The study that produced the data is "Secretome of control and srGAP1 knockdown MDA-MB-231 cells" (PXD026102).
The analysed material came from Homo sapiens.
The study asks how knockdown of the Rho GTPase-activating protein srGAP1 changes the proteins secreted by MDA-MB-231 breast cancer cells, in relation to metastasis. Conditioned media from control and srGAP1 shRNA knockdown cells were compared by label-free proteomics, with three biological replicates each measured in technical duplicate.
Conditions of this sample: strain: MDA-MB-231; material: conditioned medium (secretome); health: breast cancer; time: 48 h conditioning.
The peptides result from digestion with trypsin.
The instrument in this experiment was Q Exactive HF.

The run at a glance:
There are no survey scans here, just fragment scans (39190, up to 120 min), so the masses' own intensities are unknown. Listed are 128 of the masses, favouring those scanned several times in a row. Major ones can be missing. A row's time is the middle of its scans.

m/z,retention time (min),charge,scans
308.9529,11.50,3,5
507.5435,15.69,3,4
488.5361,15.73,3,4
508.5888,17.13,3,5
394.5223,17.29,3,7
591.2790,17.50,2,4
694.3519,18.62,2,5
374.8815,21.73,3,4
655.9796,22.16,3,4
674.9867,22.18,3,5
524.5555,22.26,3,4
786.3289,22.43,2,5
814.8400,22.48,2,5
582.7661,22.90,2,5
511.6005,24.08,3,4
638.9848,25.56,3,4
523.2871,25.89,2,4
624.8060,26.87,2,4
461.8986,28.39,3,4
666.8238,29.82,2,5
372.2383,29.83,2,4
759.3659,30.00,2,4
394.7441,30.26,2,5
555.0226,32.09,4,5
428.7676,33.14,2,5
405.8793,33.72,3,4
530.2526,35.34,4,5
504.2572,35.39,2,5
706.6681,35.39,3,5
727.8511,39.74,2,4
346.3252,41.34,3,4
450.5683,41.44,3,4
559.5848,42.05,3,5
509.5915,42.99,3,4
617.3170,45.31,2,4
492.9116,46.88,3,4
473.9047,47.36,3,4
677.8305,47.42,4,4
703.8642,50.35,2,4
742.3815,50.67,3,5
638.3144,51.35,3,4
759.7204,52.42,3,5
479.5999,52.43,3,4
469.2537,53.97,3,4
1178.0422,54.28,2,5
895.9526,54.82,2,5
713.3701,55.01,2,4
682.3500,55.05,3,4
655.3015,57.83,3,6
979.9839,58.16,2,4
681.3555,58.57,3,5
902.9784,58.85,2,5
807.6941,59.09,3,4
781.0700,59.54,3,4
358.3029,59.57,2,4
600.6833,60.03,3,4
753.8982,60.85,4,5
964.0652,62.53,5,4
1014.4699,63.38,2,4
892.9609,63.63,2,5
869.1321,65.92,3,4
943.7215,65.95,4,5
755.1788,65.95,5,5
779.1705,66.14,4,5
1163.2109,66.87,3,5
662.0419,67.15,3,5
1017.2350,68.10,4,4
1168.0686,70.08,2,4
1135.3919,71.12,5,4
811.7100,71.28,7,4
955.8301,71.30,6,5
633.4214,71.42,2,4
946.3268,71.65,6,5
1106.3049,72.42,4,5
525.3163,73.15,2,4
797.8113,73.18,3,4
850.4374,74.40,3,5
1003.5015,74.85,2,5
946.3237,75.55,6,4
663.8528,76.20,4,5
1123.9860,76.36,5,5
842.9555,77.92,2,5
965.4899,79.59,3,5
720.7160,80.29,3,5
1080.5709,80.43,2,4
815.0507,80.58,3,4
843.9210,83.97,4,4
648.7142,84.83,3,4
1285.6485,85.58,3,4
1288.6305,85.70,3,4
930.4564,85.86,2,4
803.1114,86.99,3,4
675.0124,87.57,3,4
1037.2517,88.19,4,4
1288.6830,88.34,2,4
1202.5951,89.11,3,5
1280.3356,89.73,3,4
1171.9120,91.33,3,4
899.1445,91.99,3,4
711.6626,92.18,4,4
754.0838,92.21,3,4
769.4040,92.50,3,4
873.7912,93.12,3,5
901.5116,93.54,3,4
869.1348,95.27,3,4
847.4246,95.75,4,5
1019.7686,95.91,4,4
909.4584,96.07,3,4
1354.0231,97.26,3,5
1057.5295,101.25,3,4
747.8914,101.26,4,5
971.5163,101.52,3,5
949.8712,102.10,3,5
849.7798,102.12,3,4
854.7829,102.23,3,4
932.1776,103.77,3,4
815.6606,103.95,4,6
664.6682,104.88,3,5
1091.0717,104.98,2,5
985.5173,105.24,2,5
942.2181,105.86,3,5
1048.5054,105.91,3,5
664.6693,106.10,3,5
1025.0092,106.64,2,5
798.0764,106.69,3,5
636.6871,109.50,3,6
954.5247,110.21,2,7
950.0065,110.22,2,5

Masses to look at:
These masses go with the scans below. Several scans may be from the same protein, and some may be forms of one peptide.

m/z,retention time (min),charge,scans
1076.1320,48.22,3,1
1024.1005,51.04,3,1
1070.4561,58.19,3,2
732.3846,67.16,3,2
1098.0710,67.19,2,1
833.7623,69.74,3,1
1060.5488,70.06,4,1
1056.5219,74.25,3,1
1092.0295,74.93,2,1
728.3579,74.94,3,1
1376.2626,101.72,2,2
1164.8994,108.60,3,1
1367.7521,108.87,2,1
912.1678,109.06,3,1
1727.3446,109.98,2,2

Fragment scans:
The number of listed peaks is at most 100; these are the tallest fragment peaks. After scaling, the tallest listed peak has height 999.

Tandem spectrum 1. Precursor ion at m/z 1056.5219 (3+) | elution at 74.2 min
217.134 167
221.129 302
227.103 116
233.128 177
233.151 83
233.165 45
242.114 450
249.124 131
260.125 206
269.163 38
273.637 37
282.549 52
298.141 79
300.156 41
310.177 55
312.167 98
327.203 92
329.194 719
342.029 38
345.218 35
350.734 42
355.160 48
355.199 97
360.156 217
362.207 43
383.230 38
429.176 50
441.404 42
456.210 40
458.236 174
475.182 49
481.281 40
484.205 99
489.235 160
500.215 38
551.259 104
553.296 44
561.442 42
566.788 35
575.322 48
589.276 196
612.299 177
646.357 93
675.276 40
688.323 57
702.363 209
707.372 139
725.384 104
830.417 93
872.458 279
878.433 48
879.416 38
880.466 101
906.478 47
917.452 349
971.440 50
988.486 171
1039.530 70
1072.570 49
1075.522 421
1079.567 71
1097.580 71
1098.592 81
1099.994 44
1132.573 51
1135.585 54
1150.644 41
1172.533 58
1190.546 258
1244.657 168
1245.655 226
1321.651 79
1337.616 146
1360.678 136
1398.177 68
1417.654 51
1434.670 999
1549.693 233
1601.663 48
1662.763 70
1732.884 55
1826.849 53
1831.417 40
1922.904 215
Explained peaks: y3 (329.194), y4 (458.236), y5 (589.276), y6 (702.363), y7 (830.417), y8 (917.452), y9 (988.486), y10 (1075.522), y11 (1190.546), y12 (1337.616), y13 (1434.670), y14 (1549.693), y15 (1662.763), y17 (1922.904), b3 (260.125), b11 (1097.580), b12 (1244.657), b16 (1732.884), y3-NH3 (312.167), y11-H2O (1172.533), y13-NH3 (1417.654), b3-H2O (242.114), b4-H2O (355.199), b11-H2O (1079.567), b17-H2O++ (906.478), int(PE) (227.103), int(PEA) (298.141), int(PEAG) (355.160), int(DPF) (360.156), int(DPFD) (475.182), int(PEAGE) (484.205), int(PYLD) (489.235), int(PEAGEK) (612.299), b11 isotope (1098.592), b12 isotope (1245.655)
Sequences that fit:
1. TASLPEAGEKLFPYLDPFDSASQLMEPGR isolated at M+1 99%

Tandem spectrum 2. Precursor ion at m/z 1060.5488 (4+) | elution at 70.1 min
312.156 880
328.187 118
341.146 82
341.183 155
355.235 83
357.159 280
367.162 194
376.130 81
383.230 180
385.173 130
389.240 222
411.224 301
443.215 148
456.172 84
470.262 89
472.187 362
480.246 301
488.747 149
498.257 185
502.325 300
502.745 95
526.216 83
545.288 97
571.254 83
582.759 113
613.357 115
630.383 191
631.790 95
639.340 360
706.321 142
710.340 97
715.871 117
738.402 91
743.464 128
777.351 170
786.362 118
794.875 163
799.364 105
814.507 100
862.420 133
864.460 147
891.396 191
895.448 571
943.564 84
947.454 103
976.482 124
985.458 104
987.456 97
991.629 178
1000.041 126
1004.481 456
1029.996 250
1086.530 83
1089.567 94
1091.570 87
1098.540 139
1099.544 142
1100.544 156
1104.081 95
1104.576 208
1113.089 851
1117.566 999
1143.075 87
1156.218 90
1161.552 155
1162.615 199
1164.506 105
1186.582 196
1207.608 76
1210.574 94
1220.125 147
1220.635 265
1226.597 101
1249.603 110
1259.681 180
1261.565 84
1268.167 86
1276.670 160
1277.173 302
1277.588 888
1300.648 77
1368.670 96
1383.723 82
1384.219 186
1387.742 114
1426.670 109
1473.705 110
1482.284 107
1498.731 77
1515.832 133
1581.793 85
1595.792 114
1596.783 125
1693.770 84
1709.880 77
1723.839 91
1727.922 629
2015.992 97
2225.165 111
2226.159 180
Explained peaks: y3 (389.240), y4 (502.325), y5 (630.383), y6 (743.464), y7 (814.507), y11 (1259.681), y12 (1387.742), y13 (1515.832), y15 (1727.922), y15++ (864.460), y18++ (1000.041), y20 (2225.165), y20++ (1113.089), y21++ (1162.615), y22++ (1220.125), y23++ (1276.670), y25++ (1383.723), b5 (456.172), b7 (706.321), b8 (777.351), b9 (891.396), b10 (1004.481), b10++ (502.745), b11 (1117.566), b12 (1277.588), b14 (1473.705), b15++ (794.875), y5-NH3 (613.357), y15-H2O (1709.880), y20-H2O++ (1104.081), y20-NH3++ (1104.576), y23-NH3++ (1268.167), b10-NH3 (987.456), b11-H2O (1099.544), b11-NH3 (1100.544), b15-NH3++ (786.362), a10 (976.482), a11 (1089.567), a12 (1249.603), int(PVD) (312.156), int(DVL) (328.187), int(PDK) (341.183), int(IQL) (355.235), int(C[Carbamidomethyl]PV) (357.159), int(PEGT) (385.173), int(PVDV) (411.224), int(DVLD) (443.215), int(C[Carbamidomethyl]PVD) (472.187), int(PEGTL) (498.257), y22++ isotope (1220.635), y23++ isotope (1277.173), y25++ isotope (1384.219), y20 isotope (2226.159)
Sequences that fit:
1. GPDGELHANLLC[Carbamidomethyl]PVDVLDVPEGTLPDKQSTEQAIQLLEK 99%

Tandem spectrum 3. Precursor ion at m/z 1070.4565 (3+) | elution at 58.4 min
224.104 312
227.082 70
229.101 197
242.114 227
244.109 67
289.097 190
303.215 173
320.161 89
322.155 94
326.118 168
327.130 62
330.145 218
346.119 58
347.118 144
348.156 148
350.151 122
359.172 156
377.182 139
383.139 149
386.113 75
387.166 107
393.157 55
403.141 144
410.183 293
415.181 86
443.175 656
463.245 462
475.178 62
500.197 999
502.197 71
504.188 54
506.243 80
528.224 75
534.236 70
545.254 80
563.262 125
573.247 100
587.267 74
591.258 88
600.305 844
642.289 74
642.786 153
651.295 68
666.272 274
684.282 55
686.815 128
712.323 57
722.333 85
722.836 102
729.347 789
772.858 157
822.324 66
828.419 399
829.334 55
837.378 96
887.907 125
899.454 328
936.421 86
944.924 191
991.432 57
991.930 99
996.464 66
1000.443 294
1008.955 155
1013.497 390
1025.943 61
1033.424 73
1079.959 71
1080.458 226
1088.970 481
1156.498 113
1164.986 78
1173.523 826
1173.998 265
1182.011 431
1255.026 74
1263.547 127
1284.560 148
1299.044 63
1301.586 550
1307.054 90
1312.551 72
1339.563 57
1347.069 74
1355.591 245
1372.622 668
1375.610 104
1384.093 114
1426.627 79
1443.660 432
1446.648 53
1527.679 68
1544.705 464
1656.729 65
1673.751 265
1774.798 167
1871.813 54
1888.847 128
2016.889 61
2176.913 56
Explained peaks: y2 (303.215), y3 (463.245), y4 (600.305), y5 (729.347), y6 (828.419), y7 (899.454), y8 (1013.497), y9 (1173.523), y9++ (587.267), y10 (1301.586), y10++ (651.295), y11 (1372.622), y11++ (686.815), y12 (1443.660), y12++ (722.333), y13 (1544.705), y13++ (772.858), y14 (1673.751), y14++ (837.378), y15 (1774.798), y15++ (887.907), y16 (1888.847), y16++ (944.924), y17 (2016.889), y17++ (1008.955), y18 (2176.913), y18++ (1088.970), y19++ (1182.011), y20++ (1263.547), y21++ (1307.054), y22++ (1355.591), y23++ (1384.093), b3 (443.175), b4 (500.197), b6 (684.282), b8 (1033.424), y5-NH3 (712.323), y8-NH3 (996.464), y9-NH3 (1156.498), y10-NH3 (1284.560), y10-H2O++ (642.289), y10-NH3++ (642.786), y12-NH3 (1426.627), y13-NH3 (1527.679), y14-NH3 (1656.729), y16-NH3 (1871.813), y17-NH3++ (1000.443), y18-H2O++ (1079.959), y18-NH3++ (1080.458), y20-NH3++ (1255.026), y22-NH3++ (1347.069), b6-H2O (666.272), b7-H2O (829.334), a2 (229.101), a3 (415.181), int(GPS-H2O) (224.104), int(GPS) (242.114), int(WG) (244.109), int(C[Carbamidomethyl]Q) (289.097), int(YW-CO) (322.155), int(PSY-H2O) (330.145), int(C[Carbamidomethyl]NA) (346.119), int(WC[Carbamidomethyl]) (347.118), int(PSY) (348.156), int(YW) (350.151), int(C[Carbamidomethyl]QN) (403.141), int(WC[Carbamidomethyl]Q) (475.178), int(C[Carbamidomethyl]QNT) (504.188), int(PSYW) (534.236), int(PSYWC[Carbamidomethyl]Q) (822.324), y12++ isotope (722.836)
Sequences that fit:
1. C[Pyro-carbamidomethyl]IWGPSYWC[Carbamidomethyl]QNTETAAQC[Carbamidomethyl]NAVEHC[Carbamidomethyl]KR 70%

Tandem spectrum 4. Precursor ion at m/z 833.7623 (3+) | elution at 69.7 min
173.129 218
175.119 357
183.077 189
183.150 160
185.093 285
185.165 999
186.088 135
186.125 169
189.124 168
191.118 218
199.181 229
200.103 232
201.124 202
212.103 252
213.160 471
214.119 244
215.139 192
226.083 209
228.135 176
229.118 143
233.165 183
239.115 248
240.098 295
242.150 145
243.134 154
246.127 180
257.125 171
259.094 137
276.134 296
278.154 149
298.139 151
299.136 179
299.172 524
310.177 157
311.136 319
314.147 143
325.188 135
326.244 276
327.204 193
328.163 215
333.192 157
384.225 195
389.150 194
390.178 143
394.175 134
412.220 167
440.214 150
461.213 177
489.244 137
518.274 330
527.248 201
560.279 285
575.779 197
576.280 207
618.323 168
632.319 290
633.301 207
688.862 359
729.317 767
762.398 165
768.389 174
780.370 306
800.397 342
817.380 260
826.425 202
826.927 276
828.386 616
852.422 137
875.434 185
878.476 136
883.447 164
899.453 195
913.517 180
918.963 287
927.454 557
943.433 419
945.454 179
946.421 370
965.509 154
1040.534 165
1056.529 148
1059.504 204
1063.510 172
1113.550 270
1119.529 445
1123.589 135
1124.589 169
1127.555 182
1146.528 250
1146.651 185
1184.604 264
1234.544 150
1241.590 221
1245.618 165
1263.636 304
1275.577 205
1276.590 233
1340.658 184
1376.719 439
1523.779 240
Explained peaks: y2 (189.124), b2 (185.093), b3 (299.136), b4 (412.220), b5 (527.248), b7 (768.389), b10 (1063.510), b11++ (575.779), b12 (1263.636), b12++ (632.319), b13 (1376.719), b13++ (688.862), b14 (1523.779), b14++ (762.398), b15++ (826.425), b16++ (883.447), b17++ (918.963), y3-H2O (299.172), b12-H2O (1245.618), a4 (384.225), b11++ isotope (576.280), b15++ isotope (826.927)
Sequences that fit:
1. SPNIDQLASHSLLFQNAFAQQAV 99%

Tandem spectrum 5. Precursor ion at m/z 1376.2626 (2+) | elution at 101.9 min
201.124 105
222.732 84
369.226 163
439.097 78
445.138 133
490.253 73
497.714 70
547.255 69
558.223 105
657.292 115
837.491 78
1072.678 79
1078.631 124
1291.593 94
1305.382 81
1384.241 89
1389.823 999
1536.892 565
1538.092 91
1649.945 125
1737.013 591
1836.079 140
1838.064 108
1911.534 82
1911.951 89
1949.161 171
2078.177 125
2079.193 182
Explained peaks: y3 (369.226), y8 (837.491), y11 (1078.631), y14 (1389.823), y15 (1536.892), y17 (1737.013), y18 (1836.079), y19 (1949.161), y20 (2078.177), b4-NH3 (445.138), b5-NH3 (558.223), b6-NH3 (657.292), int(SL) (201.124), y20 isotope (2079.193)
Sequences that fit:
1. QSMDLVELVSLFPTLAGLAGLQVPPR 90%

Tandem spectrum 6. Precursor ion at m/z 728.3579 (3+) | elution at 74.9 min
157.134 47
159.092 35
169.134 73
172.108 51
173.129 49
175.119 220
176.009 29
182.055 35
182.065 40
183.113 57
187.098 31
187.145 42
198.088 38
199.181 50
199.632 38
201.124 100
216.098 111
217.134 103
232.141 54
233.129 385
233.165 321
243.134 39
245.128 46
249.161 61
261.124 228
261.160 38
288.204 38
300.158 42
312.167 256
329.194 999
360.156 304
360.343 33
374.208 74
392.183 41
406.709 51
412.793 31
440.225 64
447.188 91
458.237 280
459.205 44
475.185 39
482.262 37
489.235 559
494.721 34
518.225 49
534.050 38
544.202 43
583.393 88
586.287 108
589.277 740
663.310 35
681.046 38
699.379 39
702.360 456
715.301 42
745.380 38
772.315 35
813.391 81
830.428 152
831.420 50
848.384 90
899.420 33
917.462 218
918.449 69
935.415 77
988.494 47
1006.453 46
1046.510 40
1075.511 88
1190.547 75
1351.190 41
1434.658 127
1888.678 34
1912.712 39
Explained peaks: y1 (175.119), y2 (232.141), y3 (329.194), y4 (458.237), y5 (589.277), y6 (702.360), y7 (830.428), y8 (917.462), y9 (988.494), y10 (1075.511), y11 (1190.547), y13 (1434.658), b2 (261.160), y3-NH3 (312.167), y4-H2O (440.225), y7-NH3 (813.391), y7-H2O++ (406.709), a2 (233.165), int(SQ-H2O) (198.088), int(SQ) (216.098), int(FP-CO) (217.134), int(PY-CO) (233.129), int(FP) (245.128), int(PY) (261.124), int(DPF) (360.156), int(PYL) (374.208), int(YLD) (392.183), int(PFDS) (447.188), int(DPFD) (475.185), int(PYLD) (489.235), int(PFDSA) (518.225), int(PYLDP) (586.287)
Sequences that fit:
1. LFPYLDPFDSASQLMEPGR 99%

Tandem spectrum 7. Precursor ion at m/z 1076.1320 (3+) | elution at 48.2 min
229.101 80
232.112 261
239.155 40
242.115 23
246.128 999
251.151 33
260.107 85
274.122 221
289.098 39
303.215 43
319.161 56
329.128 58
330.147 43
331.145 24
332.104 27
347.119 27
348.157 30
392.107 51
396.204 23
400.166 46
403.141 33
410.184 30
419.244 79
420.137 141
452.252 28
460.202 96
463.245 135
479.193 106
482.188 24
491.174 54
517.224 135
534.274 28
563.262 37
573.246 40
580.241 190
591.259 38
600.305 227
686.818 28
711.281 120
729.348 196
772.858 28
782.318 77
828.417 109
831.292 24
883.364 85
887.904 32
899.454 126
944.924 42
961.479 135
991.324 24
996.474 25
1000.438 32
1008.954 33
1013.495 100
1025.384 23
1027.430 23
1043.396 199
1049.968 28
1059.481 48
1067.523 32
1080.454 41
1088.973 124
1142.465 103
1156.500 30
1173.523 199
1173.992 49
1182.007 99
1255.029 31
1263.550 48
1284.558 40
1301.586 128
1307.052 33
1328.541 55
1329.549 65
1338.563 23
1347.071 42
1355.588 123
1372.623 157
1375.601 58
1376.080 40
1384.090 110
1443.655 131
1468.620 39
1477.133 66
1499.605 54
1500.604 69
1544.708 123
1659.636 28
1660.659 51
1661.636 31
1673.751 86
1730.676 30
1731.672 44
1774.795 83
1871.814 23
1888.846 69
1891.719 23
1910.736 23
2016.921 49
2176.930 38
Explained peaks: y2 (303.215), y3 (463.245), y4 (600.305), y5 (729.348), y6 (828.417), y7 (899.454), y8 (1013.495), y9 (1173.523), y10 (1301.586), y11 (1372.623), y11++ (686.818), y12 (1443.655), y13 (1544.708), y13++ (772.858), y14 (1673.751), y15 (1774.795), y15++ (887.904), y16 (1888.846), y16++ (944.924), y17++ (1008.954), y18 (2176.930), y18++ (1088.973), y19++ (1182.007), y20++ (1263.550), y21++ (1307.052), y22++ (1355.588), y23++ (1384.090), y24++ (1477.133), b2 (274.122), b3 (460.202), b4 (517.224), y8-NH3 (996.474), y9-NH3 (1156.500), y10-NH3 (1284.558), y16-NH3 (1871.814), y17-NH3++ (1000.438), y18-NH3++ (1080.454), y20-NH3++ (1255.029), y22-NH3++ (1347.071), y24-NH3++ (1468.620), a2 (246.128), int(GPS) (242.115), int(C[Carbamidomethyl]Q) (289.098), int(PSY-H2O) (330.147), int(WC[Carbamidomethyl]) (347.119), int(PSY) (348.157), int(C[Carbamidomethyl]QN) (403.141)
Sequences that fit:
1. C[Carbamidomethyl]IWGPSYWC[Carbamidomethyl]QNTETAAQC[Carbamidomethyl]NAVEHC[Carbamidomethyl]KR 99%

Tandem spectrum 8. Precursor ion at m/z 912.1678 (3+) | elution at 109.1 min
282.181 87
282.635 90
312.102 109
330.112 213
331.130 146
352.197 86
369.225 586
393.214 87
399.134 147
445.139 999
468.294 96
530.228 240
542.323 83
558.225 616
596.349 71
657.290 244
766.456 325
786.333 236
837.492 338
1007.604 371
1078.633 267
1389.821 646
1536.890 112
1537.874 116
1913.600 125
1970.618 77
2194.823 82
Relative to scan 5, the neutral mass is about 17.03 Da lighter. Recurring here: scan 5's y3, y8, y11, y14 and y15.
Explained peaks: y3 (369.225), y4 (468.294), y5 (596.349), y7 (766.456), y8 (837.492), y10 (1007.604), y11 (1078.633), y14 (1389.821), y15 (1536.890), b3 (330.112), b4 (445.139), b5 (558.225), b6 (657.290), b7 (786.333), y3-NH3 (352.197), b3-H2O (312.102), a5 (530.228)
Sequences that fit:
1. [Gln->pyro-Glu]-QSMDLVELVSLFPTLAGLAGLQVPPR 99%

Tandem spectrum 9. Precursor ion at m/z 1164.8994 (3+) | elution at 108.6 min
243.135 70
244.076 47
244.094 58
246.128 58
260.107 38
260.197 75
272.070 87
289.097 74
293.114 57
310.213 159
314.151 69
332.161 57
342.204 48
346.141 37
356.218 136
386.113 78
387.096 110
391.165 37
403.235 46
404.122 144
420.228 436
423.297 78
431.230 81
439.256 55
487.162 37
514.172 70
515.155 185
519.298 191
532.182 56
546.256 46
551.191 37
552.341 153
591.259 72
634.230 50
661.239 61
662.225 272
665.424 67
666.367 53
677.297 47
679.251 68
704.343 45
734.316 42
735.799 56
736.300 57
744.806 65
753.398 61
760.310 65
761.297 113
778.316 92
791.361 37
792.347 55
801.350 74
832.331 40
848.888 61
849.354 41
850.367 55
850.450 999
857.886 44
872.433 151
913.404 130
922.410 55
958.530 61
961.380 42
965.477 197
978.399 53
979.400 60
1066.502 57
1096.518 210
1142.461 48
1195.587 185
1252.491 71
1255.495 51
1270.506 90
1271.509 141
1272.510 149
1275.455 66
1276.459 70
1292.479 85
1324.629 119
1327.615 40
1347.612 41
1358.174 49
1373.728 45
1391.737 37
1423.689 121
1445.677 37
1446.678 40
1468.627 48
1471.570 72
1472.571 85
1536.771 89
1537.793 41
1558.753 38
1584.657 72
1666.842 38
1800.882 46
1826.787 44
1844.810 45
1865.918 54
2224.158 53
Explained peaks: none
Sequences that fit: unassigned

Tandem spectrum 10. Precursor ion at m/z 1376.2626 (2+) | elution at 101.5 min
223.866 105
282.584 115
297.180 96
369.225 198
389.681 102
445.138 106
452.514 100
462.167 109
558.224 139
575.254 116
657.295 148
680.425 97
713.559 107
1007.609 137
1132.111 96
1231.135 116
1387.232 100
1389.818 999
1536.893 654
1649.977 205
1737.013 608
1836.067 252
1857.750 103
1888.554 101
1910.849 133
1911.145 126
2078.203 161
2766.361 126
The same precursor as scan 5 and at about the same time. The peaks in common include that scan's y3, y14, y15, y17, y18 and y20.
Explained peaks: y3 (369.225), y10 (1007.609), y14 (1389.818), y15 (1536.893), y16 (1649.977), y17 (1737.013), y18 (1836.067), y20 (2078.203), b4 (462.167), b5 (575.254), b4-NH3 (445.138), b5-NH3 (558.224), b6-NH3 (657.295)
Sequences that fit:
1. QSMDLVELVSLFPTLAGLAGLQVPPR 90%

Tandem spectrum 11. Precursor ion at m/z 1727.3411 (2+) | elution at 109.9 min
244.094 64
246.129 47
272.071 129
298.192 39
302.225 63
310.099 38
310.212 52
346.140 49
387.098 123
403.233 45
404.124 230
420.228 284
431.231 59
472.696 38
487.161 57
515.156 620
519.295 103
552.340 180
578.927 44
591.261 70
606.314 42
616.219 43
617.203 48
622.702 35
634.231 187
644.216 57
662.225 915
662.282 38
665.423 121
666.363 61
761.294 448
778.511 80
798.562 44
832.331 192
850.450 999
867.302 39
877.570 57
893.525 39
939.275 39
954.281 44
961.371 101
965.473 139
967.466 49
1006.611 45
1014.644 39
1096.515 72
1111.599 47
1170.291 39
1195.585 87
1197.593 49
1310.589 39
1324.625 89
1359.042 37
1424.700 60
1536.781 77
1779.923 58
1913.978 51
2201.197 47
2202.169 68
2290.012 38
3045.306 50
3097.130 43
Explained peaks: y3 (420.228), y4 (519.295), y5 (666.363), y7 (850.450), y8 (965.473), y9 (1096.515), y10 (1195.585), y11 (1324.625), y13 (1536.781), y19 (2201.197), b2 (272.071), b3 (387.098), b4 (515.156), b5 (662.225), b6 (761.294), b7 (832.331), b8 (961.371), b5-H2O (644.216), a4 (487.161), a5 (634.231), int(DQ) (244.094), int(PVL) (310.212), int(C[Carbamidomethyl]DQ) (404.124), int(PSFV) (431.231), int(PVLIE) (552.340), int(PSFVC[Carbamidomethyl]) (591.261), int(PVLIEI) (665.423)
Sequences that fit:
1. [Gln->pyro-Glu]-QC[Carbamidomethyl]DQFVAEYEPVLIEILVEVMDPSFVC[Carbamidomethyl]LK 99%

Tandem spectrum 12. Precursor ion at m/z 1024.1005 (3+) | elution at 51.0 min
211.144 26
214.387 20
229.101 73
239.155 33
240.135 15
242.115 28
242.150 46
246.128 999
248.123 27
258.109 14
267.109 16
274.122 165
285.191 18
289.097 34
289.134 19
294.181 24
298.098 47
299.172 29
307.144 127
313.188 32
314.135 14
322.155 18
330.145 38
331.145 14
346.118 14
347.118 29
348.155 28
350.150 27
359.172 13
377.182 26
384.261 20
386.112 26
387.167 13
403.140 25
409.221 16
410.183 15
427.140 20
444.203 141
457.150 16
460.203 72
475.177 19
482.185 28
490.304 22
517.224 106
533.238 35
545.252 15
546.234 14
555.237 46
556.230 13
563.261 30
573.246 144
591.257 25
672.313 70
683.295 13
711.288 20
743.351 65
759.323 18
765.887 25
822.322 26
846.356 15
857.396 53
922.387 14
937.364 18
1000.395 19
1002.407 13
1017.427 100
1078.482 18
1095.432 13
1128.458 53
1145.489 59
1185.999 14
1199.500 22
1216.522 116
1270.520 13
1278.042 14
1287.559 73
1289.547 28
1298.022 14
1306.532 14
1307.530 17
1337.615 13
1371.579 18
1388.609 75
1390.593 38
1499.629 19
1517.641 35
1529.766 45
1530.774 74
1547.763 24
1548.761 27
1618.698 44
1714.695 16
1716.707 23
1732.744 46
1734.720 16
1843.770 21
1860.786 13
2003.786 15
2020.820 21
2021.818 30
Relative to scan 7, this peptide measures about 156.09 Da lighter. Shared peaks include that scan's b2, b3 and b4. Moved by the same mass: that scan's y3 to 307.144 (y2 here), y4 to 444.203 (y3 here), y5 to 573.246 (y4 here), y6 to 672.313 (y5 here), y7 to 743.351 (y6 here).
Explained peaks: y2 (307.144), y3 (444.203), y4 (573.246), y5 (672.313), y6 (743.351), y7 (857.396), y8 (1017.427), y9 (1145.489), y10 (1216.522), y11 (1287.559), y12 (1388.609), y13 (1517.641), y13++ (759.323), y14 (1618.698), y15 (1732.744), y16 (1860.786), y17 (2020.820), b2 (274.122), b3 (460.203), b4 (517.224), y2-H2O (289.134), y4-H2O (555.237), y8-NH3 (1000.395), y9-NH3 (1128.458), y10-NH3 (1199.500), y12-NH3 (1371.579), y13-H2O (1499.629), y16-NH3 (1843.770), y16-NH3++ (922.387), y17-NH3++ (1002.407), b6-H2O (683.295), b7-H2O (846.356), a2 (246.128), int(GPS) (242.115), int(EH) (267.109), int(C[Carbamidomethyl]Q) (289.097), int(HC[Carbamidomethyl]) (298.098), int(YW-CO) (322.155), int(PSY-H2O) (330.145), int(C[Carbamidomethyl]NA) (346.118), int(WC[Carbamidomethyl]) (347.118), int(PSY) (348.155), int(YW) (350.150), int(C[Carbamidomethyl]QN) (403.140), int(EHC[Carbamidomethyl]) (427.140), int(WC[Carbamidomethyl]Q) (475.177), int(PSYWC[Carbamidomethyl]Q) (822.322), y17 isotope (2021.818)
Sequences that fit:
1. C[Carbamidomethyl]IWGPSYWC[Carbamidomethyl]QNTETAAQC[Carbamidomethyl]NAVEHC[Carbamidomethyl]K 99%

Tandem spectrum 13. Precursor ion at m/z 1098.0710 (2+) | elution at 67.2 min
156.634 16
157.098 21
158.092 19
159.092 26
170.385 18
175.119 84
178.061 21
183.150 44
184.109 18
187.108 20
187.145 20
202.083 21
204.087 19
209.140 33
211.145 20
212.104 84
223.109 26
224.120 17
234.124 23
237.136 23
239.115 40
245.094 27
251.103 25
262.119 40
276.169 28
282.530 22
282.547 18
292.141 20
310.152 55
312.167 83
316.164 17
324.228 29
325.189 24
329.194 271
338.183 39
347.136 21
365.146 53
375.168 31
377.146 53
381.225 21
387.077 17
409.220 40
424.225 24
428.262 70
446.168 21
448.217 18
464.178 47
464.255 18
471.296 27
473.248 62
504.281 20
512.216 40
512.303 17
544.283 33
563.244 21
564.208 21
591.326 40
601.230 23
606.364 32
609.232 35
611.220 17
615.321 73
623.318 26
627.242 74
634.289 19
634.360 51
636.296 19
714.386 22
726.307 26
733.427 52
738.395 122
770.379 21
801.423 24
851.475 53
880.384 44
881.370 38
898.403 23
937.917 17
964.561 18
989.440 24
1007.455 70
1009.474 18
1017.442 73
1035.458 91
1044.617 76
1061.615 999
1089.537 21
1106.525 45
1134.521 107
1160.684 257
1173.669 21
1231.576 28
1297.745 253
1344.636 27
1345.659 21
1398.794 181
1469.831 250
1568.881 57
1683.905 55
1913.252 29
Explained peaks: y1 (175.119), y3 (329.194), y4 (428.262), y5 (591.326), y6 (738.395), y7 (851.475), y8 (964.561), y9 (1061.615), y10 (1160.684), y11 (1297.745), y12 (1398.794), y13 (1469.831), b2 (251.103), b3 (365.146), b4 (512.216), b5 (627.242), b6 (726.307), b8 (898.403), b9 (1035.458), b10 (1134.521), b11 (1231.576), y1-NH3 (158.092), y3-NH3 (312.167), b3-H2O (347.136), b5-H2O (609.232), b8-H2O (880.384), b8-NH3 (881.370), b9-H2O (1017.442), a2 (223.109), a9 (1007.455), a10 (1106.525), int(PL-CO) (183.150), int(SN) (202.083), int(HV-CO) (209.140), int(PL) (211.145), int(NF-CO) (234.124), int(HV) (237.136), int(TH) (239.115), int(NF) (262.119), int(ATH-H2O) (292.141), int(ATH) (310.152), int(PLI) (324.228), int(THV) (338.183), int(NFD) (377.146), int(VATH) (409.220), int(IFY) (424.225), int(SNFD) (464.178), int(PLIF) (471.296), int(PLIFY) (634.360), int(PLIFYV) (733.427)
Sequences that fit:
1. YSNFDVATHVPLIFYVPGR 99%

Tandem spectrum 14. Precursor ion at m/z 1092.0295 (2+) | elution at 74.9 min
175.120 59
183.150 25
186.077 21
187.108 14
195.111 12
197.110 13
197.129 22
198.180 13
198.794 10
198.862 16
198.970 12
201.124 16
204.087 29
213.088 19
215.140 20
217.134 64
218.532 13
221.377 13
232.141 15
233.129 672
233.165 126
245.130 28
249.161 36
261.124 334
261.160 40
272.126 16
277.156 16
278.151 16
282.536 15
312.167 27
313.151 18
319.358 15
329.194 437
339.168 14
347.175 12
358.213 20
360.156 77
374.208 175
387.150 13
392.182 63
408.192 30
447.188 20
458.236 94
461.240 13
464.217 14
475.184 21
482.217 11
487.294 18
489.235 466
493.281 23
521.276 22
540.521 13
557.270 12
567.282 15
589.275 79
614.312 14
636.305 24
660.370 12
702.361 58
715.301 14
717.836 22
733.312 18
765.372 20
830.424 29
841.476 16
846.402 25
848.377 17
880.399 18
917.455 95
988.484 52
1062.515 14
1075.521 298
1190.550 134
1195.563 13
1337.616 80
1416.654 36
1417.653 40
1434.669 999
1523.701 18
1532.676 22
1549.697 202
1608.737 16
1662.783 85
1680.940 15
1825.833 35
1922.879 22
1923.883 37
Same neutral mass as scan 6, at another charge and at about the same time. Shared peaks include that scan's y5, y6, y7, y8, y9, y10, y11 and y13.
Explained peaks: y1 (175.120), y2 (232.141), y3 (329.194), y4 (458.236), y5 (589.275), y6 (702.361), y7 (830.424), y8 (917.455), y9 (988.484), y10 (1075.521), y11 (1190.550), y12 (1337.616), y13 (1434.669), y13++ (717.836), y14 (1549.697), y15 (1662.783), y16 (1825.833), y17 (1922.879), b2 (261.160), b3 (358.213), b4 (521.276), b10 (1195.563), y3-NH3 (312.167), y13-H2O (1416.654), y13-NH3 (1417.653), y14-NH3 (1532.676), a2 (233.165), a4 (493.281), int(DP) (213.088), int(FP-CO) (217.134), int(PY-CO) (233.129), int(FP) (245.130), int(YL-CO) (249.161), int(PY) (261.124), int(YL) (277.156), int(DPF) (360.156), int(PYL) (374.208), int(YLD) (392.182), int(FPY) (408.192), int(PFDS) (447.188), int(DPFD) (475.184), int(PYLD) (489.235), y17 isotope (1923.883)
Sequences that fit:
1. LFPYLDPFDSASQLMEPGR 99%

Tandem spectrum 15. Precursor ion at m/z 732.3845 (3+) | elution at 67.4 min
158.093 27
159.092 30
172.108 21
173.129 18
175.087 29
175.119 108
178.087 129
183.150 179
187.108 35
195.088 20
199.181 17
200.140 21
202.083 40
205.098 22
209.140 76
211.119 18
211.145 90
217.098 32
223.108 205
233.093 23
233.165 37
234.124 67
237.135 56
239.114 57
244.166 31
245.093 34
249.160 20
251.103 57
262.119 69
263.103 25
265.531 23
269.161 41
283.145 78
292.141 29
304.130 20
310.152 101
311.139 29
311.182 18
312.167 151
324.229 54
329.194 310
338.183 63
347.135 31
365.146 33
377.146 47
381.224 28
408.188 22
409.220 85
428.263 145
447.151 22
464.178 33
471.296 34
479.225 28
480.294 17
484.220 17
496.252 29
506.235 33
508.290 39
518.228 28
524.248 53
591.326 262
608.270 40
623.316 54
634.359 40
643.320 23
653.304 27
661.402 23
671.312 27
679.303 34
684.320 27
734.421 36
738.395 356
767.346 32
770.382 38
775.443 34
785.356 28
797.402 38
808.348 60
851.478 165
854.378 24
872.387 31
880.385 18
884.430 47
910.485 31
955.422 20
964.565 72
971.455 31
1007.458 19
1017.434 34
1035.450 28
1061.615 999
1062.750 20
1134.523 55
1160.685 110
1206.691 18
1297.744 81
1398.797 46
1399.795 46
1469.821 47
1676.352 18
Same neutral mass as scan 13, at another charge and at about the same time. The peaks in common include that scan's y6, y7, y8, y9, y10, y11, y12 and y13.
Explained peaks: y1 (175.119), y3 (329.194), y4 (428.263), y5 (591.326), y6 (738.395), y7 (851.478), y8 (964.565), y9 (1061.615), y10 (1160.685), y11 (1297.744), y12 (1398.797), y13 (1469.821), b2 (251.103), b3 (365.146), b9 (1035.450), b9++ (518.228), b10 (1134.523), y1-NH3 (158.093), y3-H2O (311.182), y3-NH3 (312.167), b2-H2O (233.093), b3-H2O (347.135), b8-H2O (880.385), a2 (223.108), a9 (1007.458), int(PL-CO) (183.150), int(SN) (202.083), int(HV-CO) (209.140), int(TH-CO) (211.119), int(PL) (211.145), int(NF-CO) (234.124), int(HV) (237.135), int(TH) (239.114), int(NF) (262.119), int(FD) (263.103), int(FY-CO) (283.145), int(ATH-H2O) (292.141), int(ATH) (310.152), int(FY) (311.139), int(PLI) (324.229), int(THV) (338.183), int(NFD) (377.146), int(VATH) (409.220), int(SNFD) (464.178), int(PLIF) (471.296), int(PLIFY) (634.359), y12 isotope (1399.795)
Sequences that fit:
1. YSNFDVATHVPLIFYVPGR 99%

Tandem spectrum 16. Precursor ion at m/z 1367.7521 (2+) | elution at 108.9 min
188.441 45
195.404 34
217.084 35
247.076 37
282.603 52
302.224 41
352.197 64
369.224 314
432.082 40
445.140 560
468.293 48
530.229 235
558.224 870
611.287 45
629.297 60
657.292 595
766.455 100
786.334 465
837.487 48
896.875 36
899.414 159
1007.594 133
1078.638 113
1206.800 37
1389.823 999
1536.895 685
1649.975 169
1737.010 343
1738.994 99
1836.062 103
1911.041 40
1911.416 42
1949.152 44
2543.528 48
Same neutral mass as scan 8, at another charge and at about the same time. Shared peaks include scan 8's y3, y4, y7, y8, y10, y11, y14 and y15.
Explained peaks: y3 (369.224), y4 (468.293), y7 (766.455), y8 (837.487), y10 (1007.594), y11 (1078.638), y14 (1389.823), y15 (1536.895), y16 (1649.975), y17 (1737.010), y18 (1836.062), y19 (1949.152), b4 (445.140), b5 (558.224), b6 (657.292), b7 (786.334), b8 (899.414), y3-NH3 (352.197), a5 (530.229), a6 (629.297), int(MD) (247.076)
Sequences that fit:
1. [Gln->pyro-Glu]-QSMDLVELVSLFPTLAGLAGLQVPPR 99%

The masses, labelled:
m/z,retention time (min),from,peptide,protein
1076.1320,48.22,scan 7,C[Carbamidomethyl]IWGPSYWC[Carbamidomethyl]QNTETAAQC[Carbamidomethyl]NAVEHC[Carbamidomethyl]KR,PSAP
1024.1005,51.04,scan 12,C[Carbamidomethyl]IWGPSYWC[Carbamidomethyl]QNTETAAQC[Carbamidomethyl]NAVEHC[Carbamidomethyl]K,PSAP
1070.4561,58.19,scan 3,C[Pyro-carbamidomethyl]IWGPSYWC[Carbamidomethyl]QNTETAAQC[Carbamidomethyl]NAVEHC[Carbamidomethyl]KR (uncertain),"PSAP, if the peptide is right"
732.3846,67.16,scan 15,YSNFDVATHVPLIFYVPGR,IDS
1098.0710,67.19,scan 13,YSNFDVATHVPLIFYVPGR,IDS
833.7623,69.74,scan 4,SPNIDQLASHSLLFQNAFAQQAV,IDS
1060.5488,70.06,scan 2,GPDGELHANLLC[Carbamidomethyl]PVDVLDVPEGTLPDKQSTEQAIQLLEK,IDS
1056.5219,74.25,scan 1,TASLPEAGEKLFPYLDPFDSASQLMEPGR isolated at M+1,IDS
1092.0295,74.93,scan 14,LFPYLDPFDSASQLMEPGR,IDS
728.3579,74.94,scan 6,LFPYLDPFDSASQLMEPGR,IDS
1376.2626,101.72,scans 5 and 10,QSMDLVELVSLFPTLAGLAGLQVPPR,IDS
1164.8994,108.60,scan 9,no label,-
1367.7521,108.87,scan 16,[Gln->pyro-Glu]-QSMDLVELVSLFPTLAGLAGLQVPPR,IDS
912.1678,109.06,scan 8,[Gln->pyro-Glu]-QSMDLVELVSLFPTLAGLAGLQVPPR,IDS
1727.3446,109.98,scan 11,[Gln->pyro-Glu]-QC[Carbamidomethyl]DQFVAEYEPVLIEILVEVMDPSFVC[Carbamidomethyl]LK,PSAP

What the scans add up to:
- Scans 1, 2, 4, 5, 6, 8, 10, 13, 14, 15 and 16: 6 peptides of Iduronate 2-sulfatase (IDS, P22304). These scans cover residues 61-83, 173-211 and 348-421 of its 550 residues.
- Scans 7, 11 and 12: 3 peptides of Prosaposin (PSAP, P07602). These scans cover residues 450-478 and 495-520 of its 524 residues. Scan 3 may belong here too.